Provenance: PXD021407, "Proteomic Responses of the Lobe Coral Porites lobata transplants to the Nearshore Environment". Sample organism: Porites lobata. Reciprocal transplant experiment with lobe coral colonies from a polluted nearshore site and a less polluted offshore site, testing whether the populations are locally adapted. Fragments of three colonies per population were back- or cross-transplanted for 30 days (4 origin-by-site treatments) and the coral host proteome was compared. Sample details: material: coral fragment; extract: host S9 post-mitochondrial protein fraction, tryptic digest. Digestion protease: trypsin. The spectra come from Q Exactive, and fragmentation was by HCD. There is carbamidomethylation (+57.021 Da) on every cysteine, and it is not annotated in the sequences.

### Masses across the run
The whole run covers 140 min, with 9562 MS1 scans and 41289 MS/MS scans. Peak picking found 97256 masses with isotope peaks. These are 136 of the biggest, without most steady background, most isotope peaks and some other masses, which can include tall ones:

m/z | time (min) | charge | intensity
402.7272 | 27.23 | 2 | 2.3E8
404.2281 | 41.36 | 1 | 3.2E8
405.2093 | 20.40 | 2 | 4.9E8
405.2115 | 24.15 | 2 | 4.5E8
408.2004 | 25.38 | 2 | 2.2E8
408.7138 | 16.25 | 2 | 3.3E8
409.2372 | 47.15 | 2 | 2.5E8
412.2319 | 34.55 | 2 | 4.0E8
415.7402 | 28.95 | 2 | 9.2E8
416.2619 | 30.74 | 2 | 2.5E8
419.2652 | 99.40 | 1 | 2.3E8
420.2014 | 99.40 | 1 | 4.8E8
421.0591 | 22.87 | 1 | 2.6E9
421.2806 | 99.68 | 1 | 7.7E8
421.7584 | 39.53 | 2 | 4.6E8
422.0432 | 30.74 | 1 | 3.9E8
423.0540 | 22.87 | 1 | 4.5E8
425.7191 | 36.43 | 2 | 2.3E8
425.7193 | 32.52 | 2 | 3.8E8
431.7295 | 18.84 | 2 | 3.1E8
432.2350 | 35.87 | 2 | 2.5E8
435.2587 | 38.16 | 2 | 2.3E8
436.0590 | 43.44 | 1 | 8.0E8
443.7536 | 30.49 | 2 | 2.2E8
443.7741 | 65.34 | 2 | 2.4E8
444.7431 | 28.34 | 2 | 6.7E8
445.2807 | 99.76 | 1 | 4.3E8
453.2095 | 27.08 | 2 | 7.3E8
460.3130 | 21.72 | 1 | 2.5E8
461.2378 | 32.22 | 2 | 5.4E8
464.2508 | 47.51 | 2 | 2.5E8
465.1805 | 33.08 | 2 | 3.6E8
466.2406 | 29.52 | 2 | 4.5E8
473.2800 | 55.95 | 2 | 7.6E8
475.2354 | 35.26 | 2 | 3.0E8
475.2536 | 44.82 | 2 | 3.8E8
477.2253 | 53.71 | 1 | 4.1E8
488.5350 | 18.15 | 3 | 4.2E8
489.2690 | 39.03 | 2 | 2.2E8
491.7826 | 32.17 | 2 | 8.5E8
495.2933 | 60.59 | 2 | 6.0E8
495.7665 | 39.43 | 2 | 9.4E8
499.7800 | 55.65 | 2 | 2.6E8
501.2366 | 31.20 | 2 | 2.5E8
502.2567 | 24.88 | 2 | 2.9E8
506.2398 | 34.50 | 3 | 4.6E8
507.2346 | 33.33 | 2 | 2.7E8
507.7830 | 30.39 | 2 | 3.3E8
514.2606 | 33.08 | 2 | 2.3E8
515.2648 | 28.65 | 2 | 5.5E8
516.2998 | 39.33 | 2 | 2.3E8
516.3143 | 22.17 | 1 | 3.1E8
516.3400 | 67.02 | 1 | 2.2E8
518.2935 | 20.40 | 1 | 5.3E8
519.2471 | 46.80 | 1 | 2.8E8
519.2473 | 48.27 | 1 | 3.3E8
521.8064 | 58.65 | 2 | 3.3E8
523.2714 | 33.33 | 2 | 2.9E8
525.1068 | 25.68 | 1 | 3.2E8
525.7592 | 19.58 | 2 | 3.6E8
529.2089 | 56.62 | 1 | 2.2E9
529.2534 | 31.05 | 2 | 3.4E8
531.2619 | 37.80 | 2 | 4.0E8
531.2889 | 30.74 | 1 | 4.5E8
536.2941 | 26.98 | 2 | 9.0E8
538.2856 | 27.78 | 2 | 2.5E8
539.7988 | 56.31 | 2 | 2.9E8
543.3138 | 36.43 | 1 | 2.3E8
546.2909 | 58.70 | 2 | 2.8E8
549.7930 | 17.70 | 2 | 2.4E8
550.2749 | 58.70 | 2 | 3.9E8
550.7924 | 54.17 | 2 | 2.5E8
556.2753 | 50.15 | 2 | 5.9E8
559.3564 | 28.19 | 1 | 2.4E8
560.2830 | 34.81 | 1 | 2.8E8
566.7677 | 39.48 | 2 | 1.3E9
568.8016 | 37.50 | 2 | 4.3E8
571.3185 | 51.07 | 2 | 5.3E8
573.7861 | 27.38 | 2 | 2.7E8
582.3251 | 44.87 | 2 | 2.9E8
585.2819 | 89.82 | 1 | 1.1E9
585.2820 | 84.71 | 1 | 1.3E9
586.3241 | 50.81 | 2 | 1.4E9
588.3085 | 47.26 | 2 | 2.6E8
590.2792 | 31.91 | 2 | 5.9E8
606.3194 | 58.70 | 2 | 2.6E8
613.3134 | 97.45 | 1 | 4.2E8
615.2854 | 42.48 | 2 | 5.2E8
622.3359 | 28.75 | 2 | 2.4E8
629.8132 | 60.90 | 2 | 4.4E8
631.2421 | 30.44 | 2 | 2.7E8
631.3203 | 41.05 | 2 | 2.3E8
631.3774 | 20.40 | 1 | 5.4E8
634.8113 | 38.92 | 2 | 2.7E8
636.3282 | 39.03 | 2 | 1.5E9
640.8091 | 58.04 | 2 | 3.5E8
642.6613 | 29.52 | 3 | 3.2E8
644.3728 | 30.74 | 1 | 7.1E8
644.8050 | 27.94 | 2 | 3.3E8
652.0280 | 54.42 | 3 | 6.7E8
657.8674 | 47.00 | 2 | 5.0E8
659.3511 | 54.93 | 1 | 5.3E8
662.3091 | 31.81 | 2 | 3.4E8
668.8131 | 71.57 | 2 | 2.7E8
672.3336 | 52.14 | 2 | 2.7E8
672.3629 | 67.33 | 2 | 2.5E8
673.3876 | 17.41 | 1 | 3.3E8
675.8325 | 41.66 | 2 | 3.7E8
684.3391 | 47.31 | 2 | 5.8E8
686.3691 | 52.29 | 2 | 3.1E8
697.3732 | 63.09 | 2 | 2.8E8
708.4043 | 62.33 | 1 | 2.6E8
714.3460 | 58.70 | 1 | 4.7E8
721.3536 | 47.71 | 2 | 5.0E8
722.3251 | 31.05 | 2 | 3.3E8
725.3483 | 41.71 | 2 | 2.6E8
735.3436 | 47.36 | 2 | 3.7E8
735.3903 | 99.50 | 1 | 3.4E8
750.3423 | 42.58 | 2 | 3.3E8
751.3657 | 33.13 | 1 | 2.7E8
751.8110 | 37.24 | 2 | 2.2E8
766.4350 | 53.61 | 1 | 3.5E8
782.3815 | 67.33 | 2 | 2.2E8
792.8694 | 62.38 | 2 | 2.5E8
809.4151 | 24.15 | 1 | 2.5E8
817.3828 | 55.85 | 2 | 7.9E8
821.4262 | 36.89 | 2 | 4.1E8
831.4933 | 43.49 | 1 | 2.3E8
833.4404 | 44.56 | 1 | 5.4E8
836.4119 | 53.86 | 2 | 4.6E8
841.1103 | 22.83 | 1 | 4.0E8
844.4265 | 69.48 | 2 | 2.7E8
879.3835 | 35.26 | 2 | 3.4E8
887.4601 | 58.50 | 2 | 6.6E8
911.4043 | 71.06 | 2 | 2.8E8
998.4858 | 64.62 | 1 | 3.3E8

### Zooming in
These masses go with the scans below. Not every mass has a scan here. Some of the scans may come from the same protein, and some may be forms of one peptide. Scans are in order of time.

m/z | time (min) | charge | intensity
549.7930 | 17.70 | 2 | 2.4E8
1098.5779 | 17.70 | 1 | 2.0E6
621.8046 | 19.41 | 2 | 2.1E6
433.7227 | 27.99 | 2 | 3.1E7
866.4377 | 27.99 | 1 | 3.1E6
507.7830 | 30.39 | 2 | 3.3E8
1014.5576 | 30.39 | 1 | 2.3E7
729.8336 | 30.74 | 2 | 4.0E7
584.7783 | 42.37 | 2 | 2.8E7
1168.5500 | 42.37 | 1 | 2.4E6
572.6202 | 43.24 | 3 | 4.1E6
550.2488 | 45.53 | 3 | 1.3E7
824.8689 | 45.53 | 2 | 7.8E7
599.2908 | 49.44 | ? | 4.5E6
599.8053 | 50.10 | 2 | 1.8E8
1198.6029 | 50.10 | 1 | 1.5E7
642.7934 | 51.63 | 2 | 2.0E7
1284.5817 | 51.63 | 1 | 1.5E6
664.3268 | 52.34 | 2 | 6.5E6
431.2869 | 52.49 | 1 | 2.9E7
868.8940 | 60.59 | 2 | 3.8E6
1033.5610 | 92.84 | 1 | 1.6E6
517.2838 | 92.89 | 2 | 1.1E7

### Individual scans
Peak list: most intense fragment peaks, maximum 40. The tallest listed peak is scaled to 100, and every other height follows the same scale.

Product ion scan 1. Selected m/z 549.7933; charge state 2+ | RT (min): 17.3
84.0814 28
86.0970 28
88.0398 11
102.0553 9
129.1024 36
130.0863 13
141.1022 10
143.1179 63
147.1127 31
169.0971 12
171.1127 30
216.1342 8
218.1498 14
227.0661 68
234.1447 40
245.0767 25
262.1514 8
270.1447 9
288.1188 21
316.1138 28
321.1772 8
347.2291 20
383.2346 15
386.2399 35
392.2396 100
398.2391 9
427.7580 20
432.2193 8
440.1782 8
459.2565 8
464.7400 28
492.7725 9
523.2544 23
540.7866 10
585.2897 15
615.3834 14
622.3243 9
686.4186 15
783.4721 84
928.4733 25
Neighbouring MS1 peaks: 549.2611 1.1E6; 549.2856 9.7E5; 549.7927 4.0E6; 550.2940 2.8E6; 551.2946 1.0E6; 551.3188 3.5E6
Peak annotations: 147.11 [y1], 218.15 [y2], 386.24 [y4], 615.38 [y6], 686.42 [y7], 783.47 [y8], 392.24 [y8(2+)], 427.76 [y9(2+)], 245.08 [b2], 316.11 [b3], 129.10 [y1-18], 130.09 [y1-17], 383.23 [y8-18(2+)], 227.07 [b2-18], 432.22 [b9-18(2+)], 102.06 [a1], 288.12 [a3], 540.79 [precursor-18(2+)], 141.10 [AP-28 internal], 169.10 [AP internal], 270.14 [PAT internal], 398.24 [PATK internal], 84.08 [imm K-17], 88.04 [imm D]
Suggested sequence: [Acetyl]-SDAPATKPAAK
Estimated confidence: confident, 99%

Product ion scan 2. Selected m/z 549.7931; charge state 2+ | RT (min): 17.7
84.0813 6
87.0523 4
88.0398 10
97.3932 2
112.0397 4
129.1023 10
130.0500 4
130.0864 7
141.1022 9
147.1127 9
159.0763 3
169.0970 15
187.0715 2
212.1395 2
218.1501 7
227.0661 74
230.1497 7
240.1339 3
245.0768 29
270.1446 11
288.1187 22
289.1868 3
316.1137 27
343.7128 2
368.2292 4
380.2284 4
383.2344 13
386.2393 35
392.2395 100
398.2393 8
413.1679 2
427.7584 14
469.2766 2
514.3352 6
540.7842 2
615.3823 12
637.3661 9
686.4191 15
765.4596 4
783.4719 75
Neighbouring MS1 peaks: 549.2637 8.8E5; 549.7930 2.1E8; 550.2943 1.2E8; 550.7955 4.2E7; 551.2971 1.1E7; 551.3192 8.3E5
The same precursor as scan 1 and at about the same time. Shared peaks include scan 1's y1, y2, y4, y6, y7, y8, y8(2+) and y9(2+).
Peak annotations: 147.11 [y1], 218.15 [y2], 289.19 [y3], 386.24 [y4], 514.34 [y5], 615.38 [y6], 686.42 [y7], 343.71 [y7(2+)], 783.47 [y8], 392.24 [y8(2+)], 427.76 [y9(2+)], 130.05 [b1], 245.08 [b2], 316.11 [b3], 413.17 [b4], 129.10 [y1-18], 130.09 [y1-17], 368.23 [y4-18], 765.46 [y8-18], 383.23 [y8-18(2+)], 227.07 [b2-18], 288.12 [a3], 540.78 [precursor-18(2+)], 141.10 [AP-28 internal], 159.08 [DA-28 internal], 169.10 [AP internal], 187.07 [DA internal], 212.14 [TK-18 internal], 230.15 [TK internal], 240.13 [APA internal], 270.14 [PAT internal], 398.24 [PATK internal], 84.08 [imm K-17], 88.04 [imm D]
Suggested sequence: [Acetyl]-SDAPATKPAAK
Estimated confidence: confident, 99%

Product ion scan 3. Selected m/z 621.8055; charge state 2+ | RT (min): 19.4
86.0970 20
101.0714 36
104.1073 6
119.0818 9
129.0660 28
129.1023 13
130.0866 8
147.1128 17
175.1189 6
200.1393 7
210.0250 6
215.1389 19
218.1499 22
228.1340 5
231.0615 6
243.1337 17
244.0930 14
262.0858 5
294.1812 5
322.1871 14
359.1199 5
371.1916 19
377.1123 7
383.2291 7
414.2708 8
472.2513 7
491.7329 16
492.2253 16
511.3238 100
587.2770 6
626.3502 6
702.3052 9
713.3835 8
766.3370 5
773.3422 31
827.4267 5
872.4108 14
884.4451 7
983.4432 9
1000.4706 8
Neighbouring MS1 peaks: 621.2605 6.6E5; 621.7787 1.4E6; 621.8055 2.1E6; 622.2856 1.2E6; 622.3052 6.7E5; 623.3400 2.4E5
Peak annotations: 147.11 [y1], 472.25 [y4], 587.28 [y5], 702.31 [y6], 773.34 [y7], 1000.47 [y9], 243.13 [b2], 371.19 [b3], 129.10 [y1-18], 130.09 [y1-17], 983.44 [y9-17], 491.73 [y9-18(2+)], 492.23 [y9-17(2+)], 215.14 [a2], 86.10 [imm L/I], 101.07 [imm Q]
Suggested sequence: LEQVADDTSHK
Estimated confidence: probable, 90%

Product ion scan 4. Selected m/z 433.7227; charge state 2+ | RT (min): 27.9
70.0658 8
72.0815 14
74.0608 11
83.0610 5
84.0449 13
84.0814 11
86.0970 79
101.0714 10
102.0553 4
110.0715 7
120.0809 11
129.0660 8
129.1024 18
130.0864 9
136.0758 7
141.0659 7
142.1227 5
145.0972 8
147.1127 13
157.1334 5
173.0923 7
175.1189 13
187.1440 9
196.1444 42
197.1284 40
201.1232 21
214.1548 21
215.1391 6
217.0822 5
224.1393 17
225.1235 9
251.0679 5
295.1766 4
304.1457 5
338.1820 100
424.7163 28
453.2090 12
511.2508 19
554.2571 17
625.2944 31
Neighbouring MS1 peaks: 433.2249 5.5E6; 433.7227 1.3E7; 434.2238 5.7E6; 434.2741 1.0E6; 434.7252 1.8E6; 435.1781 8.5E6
Peak annotations: 175.12 [y1], 338.18 [y2], 453.21 [y3], 554.26 [y4], 625.29 [y5], 304.15 [y5-18(2+)], 224.14 [b2-18], 225.12 [b2-17], 295.18 [b3-18], 511.25 [b5-18], 101.07 [a1], 214.15 [a2], 424.72 [precursor-18(2+)], 145.10 [AT-28 internal], 173.09 [AT internal], 217.08 [TD internal], 74.06 [imm T], 84.04 [imm Q-17], 86.10 [imm L/I], 136.08 [imm Y]
Suggested sequence: QLATDYR
Estimated confidence: confident, 99%

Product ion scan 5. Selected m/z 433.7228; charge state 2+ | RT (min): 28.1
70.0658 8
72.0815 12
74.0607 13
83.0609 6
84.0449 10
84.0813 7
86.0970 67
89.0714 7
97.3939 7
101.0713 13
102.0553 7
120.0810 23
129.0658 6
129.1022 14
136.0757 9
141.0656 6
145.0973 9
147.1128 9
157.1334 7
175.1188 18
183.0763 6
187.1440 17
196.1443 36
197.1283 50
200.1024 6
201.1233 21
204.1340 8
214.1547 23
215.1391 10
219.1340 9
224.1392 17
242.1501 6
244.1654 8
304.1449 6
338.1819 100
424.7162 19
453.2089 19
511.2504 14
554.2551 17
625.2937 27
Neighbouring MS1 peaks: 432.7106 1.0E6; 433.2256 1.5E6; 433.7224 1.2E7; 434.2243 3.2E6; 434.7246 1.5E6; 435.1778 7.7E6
Same precursor as scan 4 and at about the same time. Recurring here: that scan's y1, y2, y3, y4 and y5.
Peak annotations: 175.12 [y1], 338.18 [y2], 453.21 [y3], 554.26 [y4], 625.29 [y5], 242.15 [b2], 304.14 [y5-18(2+)], 224.14 [b2-18], 511.25 [b5-18], 101.07 [a1], 214.15 [a2], 424.72 [precursor-18(2+)], 74.06 [imm T], 84.04 [imm Q-17], 86.10 [imm L/I], 136.08 [imm Y]
Suggested sequence: QLATDYR
Estimated confidence: confident, 98%

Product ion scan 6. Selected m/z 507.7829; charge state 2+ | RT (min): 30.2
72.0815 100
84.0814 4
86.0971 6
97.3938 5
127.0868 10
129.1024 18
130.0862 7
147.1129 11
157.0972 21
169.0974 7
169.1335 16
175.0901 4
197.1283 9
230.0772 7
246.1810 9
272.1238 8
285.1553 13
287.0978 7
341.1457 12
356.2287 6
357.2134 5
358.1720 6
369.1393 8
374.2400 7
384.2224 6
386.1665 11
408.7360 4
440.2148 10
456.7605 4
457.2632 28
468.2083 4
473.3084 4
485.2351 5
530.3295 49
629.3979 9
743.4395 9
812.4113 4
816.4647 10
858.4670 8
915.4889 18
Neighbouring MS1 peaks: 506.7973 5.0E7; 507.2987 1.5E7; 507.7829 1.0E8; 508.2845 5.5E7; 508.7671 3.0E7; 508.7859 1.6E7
Peak annotations: 147.11 [y1], 246.18 [y2], 374.24 [y3], 473.31 [y4], 530.33 [y5], 629.40 [y6], 743.44 [y7], 858.47 [y8], 915.49 [y9], 157.10 [b2], 272.12 [b3], 386.17 [b4], 485.24 [b5], 130.09 [y1-17], 356.23 [y3-18], 357.21 [y3-17], 369.14 [b4-17], 468.21 [b5-17], 129.10 [a2], 358.17 [a4], 230.08 [DN internal], 285.16 [GVQ internal], 287.10 [GDN internal], 384.22 [VGVQ internal], 72.08 [imm V], 84.08 [imm K-17]
Suggested sequence: VGDNVGVQVK
Estimated confidence: confident, 99%

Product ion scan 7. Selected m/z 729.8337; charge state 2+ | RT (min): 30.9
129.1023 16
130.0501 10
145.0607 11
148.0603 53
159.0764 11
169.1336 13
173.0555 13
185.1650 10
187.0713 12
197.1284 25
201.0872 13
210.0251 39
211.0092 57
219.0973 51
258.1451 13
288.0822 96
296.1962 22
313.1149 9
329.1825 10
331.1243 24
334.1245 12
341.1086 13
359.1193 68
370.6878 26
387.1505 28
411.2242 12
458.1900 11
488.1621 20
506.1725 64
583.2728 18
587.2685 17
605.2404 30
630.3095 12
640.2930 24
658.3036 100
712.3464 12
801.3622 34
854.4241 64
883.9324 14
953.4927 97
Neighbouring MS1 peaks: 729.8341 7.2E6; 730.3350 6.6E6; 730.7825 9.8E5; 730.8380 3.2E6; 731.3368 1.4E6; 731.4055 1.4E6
Peak annotations: none
Suggested sequence: none found

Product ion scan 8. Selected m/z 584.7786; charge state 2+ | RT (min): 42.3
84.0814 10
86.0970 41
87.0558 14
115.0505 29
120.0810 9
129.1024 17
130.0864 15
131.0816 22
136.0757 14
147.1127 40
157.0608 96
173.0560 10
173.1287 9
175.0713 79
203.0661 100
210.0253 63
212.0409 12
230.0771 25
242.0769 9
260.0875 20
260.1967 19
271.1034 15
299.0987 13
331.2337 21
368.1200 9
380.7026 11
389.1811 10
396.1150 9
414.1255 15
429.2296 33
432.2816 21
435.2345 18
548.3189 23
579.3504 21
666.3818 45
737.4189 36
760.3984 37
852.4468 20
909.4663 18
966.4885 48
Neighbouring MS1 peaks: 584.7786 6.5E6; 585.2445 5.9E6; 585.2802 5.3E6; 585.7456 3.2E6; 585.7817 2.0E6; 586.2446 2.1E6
Peak annotations: 147.11 [y1], 260.20 [y2], 331.23 [y3], 432.28 [y4], 579.35 [y5], 666.38 [y6], 737.42 [y7], 852.45 [y8], 909.47 [y9], 966.49 [y10], 203.07 [b2], 260.09 [b3], 129.10 [y1-18], 130.09 [y1-17], 242.08 [b3-18], 299.10 [b4-18], 414.13 [b5-18], 175.07 [a2], 87.06 [GG-28 internal], 115.05 [GG internal], 173.06 [DG internal], 230.08 [DGG internal], 84.08 [imm K-17], 86.10 [imm L/I], 120.08 [imm F]
Suggested sequence: SDGGDASFTALK
Estimated confidence: confident, 99%

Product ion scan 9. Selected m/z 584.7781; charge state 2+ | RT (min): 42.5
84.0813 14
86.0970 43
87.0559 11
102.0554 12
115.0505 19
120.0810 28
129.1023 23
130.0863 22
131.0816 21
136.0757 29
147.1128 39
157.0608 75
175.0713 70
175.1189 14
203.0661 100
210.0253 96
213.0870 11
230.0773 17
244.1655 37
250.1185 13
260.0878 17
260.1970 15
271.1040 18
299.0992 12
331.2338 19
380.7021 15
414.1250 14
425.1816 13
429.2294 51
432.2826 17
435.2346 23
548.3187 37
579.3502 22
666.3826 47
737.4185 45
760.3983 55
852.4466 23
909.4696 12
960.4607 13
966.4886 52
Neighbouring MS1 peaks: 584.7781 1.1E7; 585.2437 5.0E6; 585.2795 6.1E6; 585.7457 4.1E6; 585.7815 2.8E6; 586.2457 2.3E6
Same precursor as scan 8 and at about the same time. Recurring here: that scan's y3, y4, y5, y6, y7, y8, y9 and y10.
Peak annotations: 147.11 [y1], 260.20 [y2], 331.23 [y3], 432.28 [y4], 579.35 [y5], 666.38 [y6], 737.42 [y7], 852.45 [y8], 909.47 [y9], 966.49 [y10], 203.07 [b2], 260.09 [b3], 129.10 [y1-18], 130.09 [y1-17], 299.10 [b4-18], 414.13 [b5-18], 175.07 [a2], 87.06 [GG-28 internal], 115.05 [GG internal], 230.08 [DGG internal], 84.08 [imm K-17], 86.10 [imm L/I], 120.08 [imm F]
Suggested sequence: SDGGDASFTALK
Estimated confidence: confident, 99%

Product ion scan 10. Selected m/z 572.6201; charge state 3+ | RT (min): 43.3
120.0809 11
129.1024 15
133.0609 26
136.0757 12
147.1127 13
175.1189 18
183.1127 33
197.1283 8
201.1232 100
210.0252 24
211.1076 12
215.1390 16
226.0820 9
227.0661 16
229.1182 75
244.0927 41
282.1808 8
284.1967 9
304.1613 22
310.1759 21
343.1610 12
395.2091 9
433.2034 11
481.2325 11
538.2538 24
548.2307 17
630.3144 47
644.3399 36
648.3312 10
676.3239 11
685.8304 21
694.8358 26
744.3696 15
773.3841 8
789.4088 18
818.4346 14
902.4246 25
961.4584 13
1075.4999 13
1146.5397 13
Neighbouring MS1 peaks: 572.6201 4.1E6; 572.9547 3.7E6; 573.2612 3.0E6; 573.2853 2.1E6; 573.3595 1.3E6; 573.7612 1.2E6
Peak annotations: 175.12 [y1], 304.16 [y2], 433.20 [y3], 548.23 [y4], 676.32 [y5], 789.41 [y6], 395.21 [y6(2+)], 961.46 [y8], 481.23 [y8(2+)], 1075.50 [y9], 538.25 [y9(2+)], 1146.54 [y10], 630.31 [y11(2+)], 694.84 [y12(2+)], 744.37 [y13(2+)], 229.12 [b2], 685.83 [y12-18(2+)], 211.11 [b2-18], 310.18 [b3-18], 201.12 [a2]
Suggested sequence: EVVELANGDLKDEER
Estimated confidence: confident, 99%

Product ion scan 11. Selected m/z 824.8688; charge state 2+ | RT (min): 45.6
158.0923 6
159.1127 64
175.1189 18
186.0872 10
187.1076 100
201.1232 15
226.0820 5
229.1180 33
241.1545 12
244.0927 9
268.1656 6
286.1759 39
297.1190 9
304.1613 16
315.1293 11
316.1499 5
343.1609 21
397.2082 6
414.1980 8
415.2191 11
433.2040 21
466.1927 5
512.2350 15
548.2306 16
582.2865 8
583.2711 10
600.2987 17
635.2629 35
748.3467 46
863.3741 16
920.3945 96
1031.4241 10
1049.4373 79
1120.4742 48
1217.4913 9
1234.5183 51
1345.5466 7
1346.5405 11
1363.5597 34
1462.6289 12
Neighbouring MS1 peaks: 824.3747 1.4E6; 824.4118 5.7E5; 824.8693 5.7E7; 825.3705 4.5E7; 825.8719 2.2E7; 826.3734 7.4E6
Peak annotations: 175.12 [y1], 304.16 [y2], 433.20 [y3], 548.23 [y4], 635.26 [y5], 748.35 [y6], 863.37 [y7], 920.39 [y8], 1049.44 [y9], 1120.47 [y10], 1234.52 [y11], 1363.56 [y12], 1462.63 [y13], 187.11 [b2], 286.18 [b3], 415.22 [b4], 600.30 [b6], 158.09 [y1-17], 1031.42 [y9-18], 1217.49 [y11-17], 1345.55 [y12-18], 1346.54 [y12-17], 268.17 [b3-18], 397.21 [b4-18], 512.24 [b5-17], 582.29 [b6-18], 583.27 [b6-17], 159.11 [a2], 186.09 [NA internal], 201.12 [LS internal], 226.08 [EN-18 internal], 229.12 [VE internal], 244.09 [EN internal], 297.12 [ENA-18 internal], 315.13 [ENA internal], 316.15 [DLS internal], 343.16 [VEN internal], 414.20 [VENA internal]
Suggested sequence: SVVENAEGDLSDEER
Estimated confidence: confident, 99%

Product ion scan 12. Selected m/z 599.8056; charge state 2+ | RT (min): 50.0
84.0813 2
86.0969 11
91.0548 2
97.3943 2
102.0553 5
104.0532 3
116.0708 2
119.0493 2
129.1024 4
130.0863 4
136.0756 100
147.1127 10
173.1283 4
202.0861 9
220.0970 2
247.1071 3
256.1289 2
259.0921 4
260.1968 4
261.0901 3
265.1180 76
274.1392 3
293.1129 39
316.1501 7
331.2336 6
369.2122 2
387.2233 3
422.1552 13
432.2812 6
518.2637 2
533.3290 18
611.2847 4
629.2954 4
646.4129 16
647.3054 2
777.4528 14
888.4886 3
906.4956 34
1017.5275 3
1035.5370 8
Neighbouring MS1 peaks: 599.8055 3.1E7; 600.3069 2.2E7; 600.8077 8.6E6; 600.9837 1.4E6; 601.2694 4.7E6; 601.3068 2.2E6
Peak annotations: 147.11 [y1], 260.20 [y2], 331.23 [y3], 432.28 [y4], 533.33 [y5], 646.41 [y6], 777.45 [y7], 906.50 [y8], 1035.54 [y9], 293.11 [b2], 422.16 [b3], 129.10 [y1-18], 130.09 [y1-17], 888.49 [y8-18], 1017.53 [y9-18], 265.12 [a2], 256.13 [TTA-18 internal], 259.09 [EE internal], 261.09 [EM internal], 274.14 [TTA internal], 387.22 [ITTA internal], 84.08 [imm K-17], 86.10 [imm L/I], 102.06 [imm E], 104.05 [imm M], 136.08 [imm Y]
Suggested sequence: YEEMITTAIK
Estimated confidence: confident, 99%

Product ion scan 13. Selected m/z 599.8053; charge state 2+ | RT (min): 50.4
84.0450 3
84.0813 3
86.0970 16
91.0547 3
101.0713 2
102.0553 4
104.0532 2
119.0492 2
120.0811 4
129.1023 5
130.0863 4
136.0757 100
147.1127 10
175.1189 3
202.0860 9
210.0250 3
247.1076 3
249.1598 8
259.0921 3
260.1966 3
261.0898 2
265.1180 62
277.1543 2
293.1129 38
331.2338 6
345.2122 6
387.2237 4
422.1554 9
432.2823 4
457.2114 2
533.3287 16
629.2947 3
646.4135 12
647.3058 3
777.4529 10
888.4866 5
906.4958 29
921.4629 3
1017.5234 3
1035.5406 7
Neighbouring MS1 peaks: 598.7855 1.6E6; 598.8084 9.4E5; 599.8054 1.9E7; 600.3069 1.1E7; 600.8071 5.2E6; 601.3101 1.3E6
Same precursor as scan 12 and at about the same time. Recurring here: that scan's y2, y3, y4, y5, y6, y7, y8 and y9.
Peak annotations: 147.11 [y1], 260.20 [y2], 331.23 [y3], 432.28 [y4], 533.33 [y5], 646.41 [y6], 777.45 [y7], 906.50 [y8], 1035.54 [y9], 293.11 [b2], 422.16 [b3], 129.10 [y1-18], 130.09 [y1-17], 888.49 [y8-18], 1017.52 [y9-18], 265.12 [a2], 259.09 [EE internal], 261.09 [EM internal], 387.22 [ITTA internal], 84.05 [imm E-18], 84.08 [imm K-17], 86.10 [imm L/I], 102.06 [imm E], 104.05 [imm M], 136.08 [imm Y]
Suggested sequence: YEEMITTAIK
Estimated confidence: confident, 99%

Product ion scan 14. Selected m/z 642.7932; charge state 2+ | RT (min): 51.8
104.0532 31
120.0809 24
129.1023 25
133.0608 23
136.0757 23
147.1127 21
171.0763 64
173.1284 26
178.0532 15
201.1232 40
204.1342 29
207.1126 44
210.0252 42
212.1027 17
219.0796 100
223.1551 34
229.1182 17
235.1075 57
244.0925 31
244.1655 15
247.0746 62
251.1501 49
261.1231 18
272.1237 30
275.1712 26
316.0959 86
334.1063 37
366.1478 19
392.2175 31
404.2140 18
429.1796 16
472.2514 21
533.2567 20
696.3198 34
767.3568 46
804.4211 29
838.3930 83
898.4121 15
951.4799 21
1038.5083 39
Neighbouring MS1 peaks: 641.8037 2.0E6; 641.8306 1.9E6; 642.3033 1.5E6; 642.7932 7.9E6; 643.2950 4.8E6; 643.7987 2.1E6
Peak annotations: 147.11 [y1], 204.13 [y2], 275.17 [y3], 404.21 [y4], 533.26 [y5], 696.32 [y6], 767.36 [y7], 838.39 [y8], 951.48 [y9], 1038.51 [y10], 247.07 [b2], 334.11 [b3], 129.10 [y1-18], 316.10 [b3-18], 429.18 [b4-18], 219.08 [a2], 173.13 [SL-28 internal], 201.12 [SL internal], 207.11 [AY-28 internal], 235.11 [AY internal], 104.05 [imm M], 136.08 [imm Y]
Suggested sequence: DMSLAAYEEAGK
Estimated confidence: confident, 99%

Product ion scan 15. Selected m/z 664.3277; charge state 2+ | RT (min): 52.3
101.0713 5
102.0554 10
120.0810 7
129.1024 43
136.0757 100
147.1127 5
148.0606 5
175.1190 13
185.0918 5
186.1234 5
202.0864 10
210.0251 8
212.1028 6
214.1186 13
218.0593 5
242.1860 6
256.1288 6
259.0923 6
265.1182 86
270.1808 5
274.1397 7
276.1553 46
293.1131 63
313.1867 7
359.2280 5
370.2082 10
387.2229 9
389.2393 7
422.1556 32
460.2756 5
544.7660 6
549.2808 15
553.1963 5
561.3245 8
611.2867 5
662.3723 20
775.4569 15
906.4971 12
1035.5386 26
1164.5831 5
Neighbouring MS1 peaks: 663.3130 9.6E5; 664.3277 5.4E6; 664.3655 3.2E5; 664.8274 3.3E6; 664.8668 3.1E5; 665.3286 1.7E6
Compared with scan 12, the neutral mass is about 129.04 Da heavier. Shared peaks include scan 12's b2 and b3. Shifted by that mass: that scan's y1 to 276.16 (y2 here), y2 to 389.24 (y3 here), y3 to 460.28 (y4 here), y4 to 561.32 (y5 here), y5 to 662.37 (y6 here).
Peak annotations: 148.06 [y1], 276.16 [y2], 389.24 [y3], 460.28 [y4], 561.32 [y5], 662.37 [y6], 775.46 [y7], 906.50 [y8], 1035.54 [y9], 1164.58 [y10], 293.11 [b2], 422.16 [b3], 553.20 [b4], 265.12 [a2], 242.19 [IK internal], 256.13 [TTA-18 internal], 259.09 [EE internal], 274.14 [TTA internal], 387.22 [ITTA internal], 102.06 [imm E], 136.08 [imm Y]
Suggested sequence: YEEMITTAIKE
Estimated confidence: confident, 99%

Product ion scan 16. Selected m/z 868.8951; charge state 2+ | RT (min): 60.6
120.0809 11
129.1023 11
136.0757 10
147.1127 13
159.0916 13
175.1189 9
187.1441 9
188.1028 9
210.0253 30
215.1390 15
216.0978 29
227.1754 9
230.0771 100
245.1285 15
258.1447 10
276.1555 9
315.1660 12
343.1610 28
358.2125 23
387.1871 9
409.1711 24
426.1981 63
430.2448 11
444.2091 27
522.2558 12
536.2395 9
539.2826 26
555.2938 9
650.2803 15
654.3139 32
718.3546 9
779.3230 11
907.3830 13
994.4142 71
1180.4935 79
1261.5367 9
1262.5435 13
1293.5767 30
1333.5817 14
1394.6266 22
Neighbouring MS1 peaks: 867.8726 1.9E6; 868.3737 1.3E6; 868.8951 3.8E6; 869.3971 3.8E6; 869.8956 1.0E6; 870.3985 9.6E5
Peak annotations: 147.11 [y1], 276.16 [y2], 536.24 [y4], 650.28 [y5], 779.32 [y6], 907.38 [y7], 994.41 [y8], 1180.49 [y9], 1293.58 [y10], 1394.63 [y11], 230.08 [b2], 343.16 [b3], 444.21 [b4], 129.10 [y1-18], 258.14 [y2-18], 387.19 [y3-18], 426.20 [b4-18], 539.28 [b5-18], 315.17 [a3], 187.14 [LT-28 internal], 188.10 [SQ-28 internal], 215.14 [LT internal], 216.10 [SQ internal], 159.09 [imm W]
Suggested sequence: DNLTLWSQENMEEK
Estimated confidence: confident, 99%

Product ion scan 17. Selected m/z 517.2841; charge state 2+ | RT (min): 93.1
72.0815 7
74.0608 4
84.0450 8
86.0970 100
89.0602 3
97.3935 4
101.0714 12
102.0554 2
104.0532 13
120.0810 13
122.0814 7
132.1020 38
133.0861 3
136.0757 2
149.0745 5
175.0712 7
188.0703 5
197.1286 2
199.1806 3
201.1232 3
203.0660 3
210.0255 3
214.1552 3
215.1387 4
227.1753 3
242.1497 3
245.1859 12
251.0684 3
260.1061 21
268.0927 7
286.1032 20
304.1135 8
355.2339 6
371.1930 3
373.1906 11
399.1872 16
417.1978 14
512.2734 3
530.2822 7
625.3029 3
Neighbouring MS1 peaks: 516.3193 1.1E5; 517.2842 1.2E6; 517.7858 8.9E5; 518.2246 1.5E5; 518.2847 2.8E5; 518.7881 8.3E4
Peak annotations: 132.10 [y1], 245.19 [y2], 203.07 [b2], 304.11 [b3], 417.20 [b4], 530.28 [b5], 227.18 [y2-18], 355.23 [y3-18], 286.10 [b3-18], 399.19 [b4-18], 512.27 [b5-18], 175.07 [a2], 197.13 [TL-18 internal], 214.16 [QL-28 internal], 215.14 [TL internal], 242.15 [QL internal], 260.11 [MQ internal], 373.19 [IMQ internal], 74.06 [imm T], 84.05 [imm Q-17], 86.10 [imm L/I], 101.07 [imm Q], 104.05 [imm M]
Suggested sequence: DSTLIMQLL
Estimated confidence: confident, 99%

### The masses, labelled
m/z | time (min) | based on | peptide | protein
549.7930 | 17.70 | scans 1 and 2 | [Acetyl]-SDAPATKPAAK | H15 domain-containing protein (A0ABN8QVG7)
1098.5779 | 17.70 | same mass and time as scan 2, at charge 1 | [Acetyl]-SDAPATKPAAK | H15 domain-containing protein (A0ABN8QVG7)
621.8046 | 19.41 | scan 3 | LEQVADDTSHK | 14-3-3 domain-containing protein (A0ABN8PBL3)
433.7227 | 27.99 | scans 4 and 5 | QLATDYR | 14-3-3 domain-containing protein (A0ABN8PBL3)
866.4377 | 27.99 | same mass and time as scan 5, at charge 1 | QLATDYR | 14-3-3 domain-containing protein (A0ABN8PBL3)
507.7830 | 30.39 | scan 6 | VGDNVGVQVK | H15 domain-containing protein (A0ABN8QVG7)
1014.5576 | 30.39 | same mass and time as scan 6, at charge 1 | VGDNVGVQVK | H15 domain-containing protein (A0ABN8QVG7)
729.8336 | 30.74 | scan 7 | unlabelled | -
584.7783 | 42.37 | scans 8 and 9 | SDGGDASFTALK | 14-3-3 domain-containing protein (A0ABN8PBL3)
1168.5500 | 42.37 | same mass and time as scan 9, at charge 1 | SDGGDASFTALK | 14-3-3 domain-containing protein (A0ABN8PBL3)
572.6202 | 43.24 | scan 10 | EVVELANGDLKDEER | 14-3-3 domain-containing protein (A0ABN8PBL3)
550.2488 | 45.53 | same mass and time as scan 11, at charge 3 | SVVENAEGDLSDEER | 14-3-3 domain-containing protein (A0ABN8PBL3)
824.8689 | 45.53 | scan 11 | SVVENAEGDLSDEER | 14-3-3 domain-containing protein (A0ABN8PBL3)
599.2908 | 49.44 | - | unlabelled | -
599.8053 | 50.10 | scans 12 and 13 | YEEMITTAIK | H15 domain-containing protein (A0ABN8QVG7)
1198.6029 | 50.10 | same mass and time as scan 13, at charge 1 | YEEMITTAIK | H15 domain-containing protein (A0ABN8QVG7)
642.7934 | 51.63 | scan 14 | DMSLAAYEEAGK | 14-3-3 domain-containing protein (A0ABN8PBL3)
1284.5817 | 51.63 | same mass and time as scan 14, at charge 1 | DMSLAAYEEAGK | 14-3-3 domain-containing protein (A0ABN8PBL3)
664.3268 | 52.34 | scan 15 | YEEMITTAIKE | H15 domain-containing protein (A0ABN8QVG7)
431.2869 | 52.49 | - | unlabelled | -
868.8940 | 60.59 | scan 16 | DNLTLWSQENMEEK | 14-3-3 domain-containing protein (A0ABN8PBL3)
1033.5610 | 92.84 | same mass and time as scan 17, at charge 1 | DSTLIMQLL | 14-3-3 domain-containing protein (A0ABN8PBL3)
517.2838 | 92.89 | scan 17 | DSTLIMQLL | 14-3-3 domain-containing protein (A0ABN8PBL3)

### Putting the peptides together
- Scans 1, 2, 6, 12, 13 and 15: 4 peptides of H15 domain-containing protein (PLOB_00010198, A0ABN8QVG7). These scans cover residues 2-12, 25-35 and 57-66 of its 195 residues.
- Scans 3, 4, 5, 8, 9, 10, 11, 14, 16 and 17: 8 peptides of 14-3-3 domain-containing protein (PLOB_00041220, A0ABN8PBL3). These scans cover residues 29-43, 78-84, 142-165, 213-232, 234-247 and 287-301 of its 507 residues.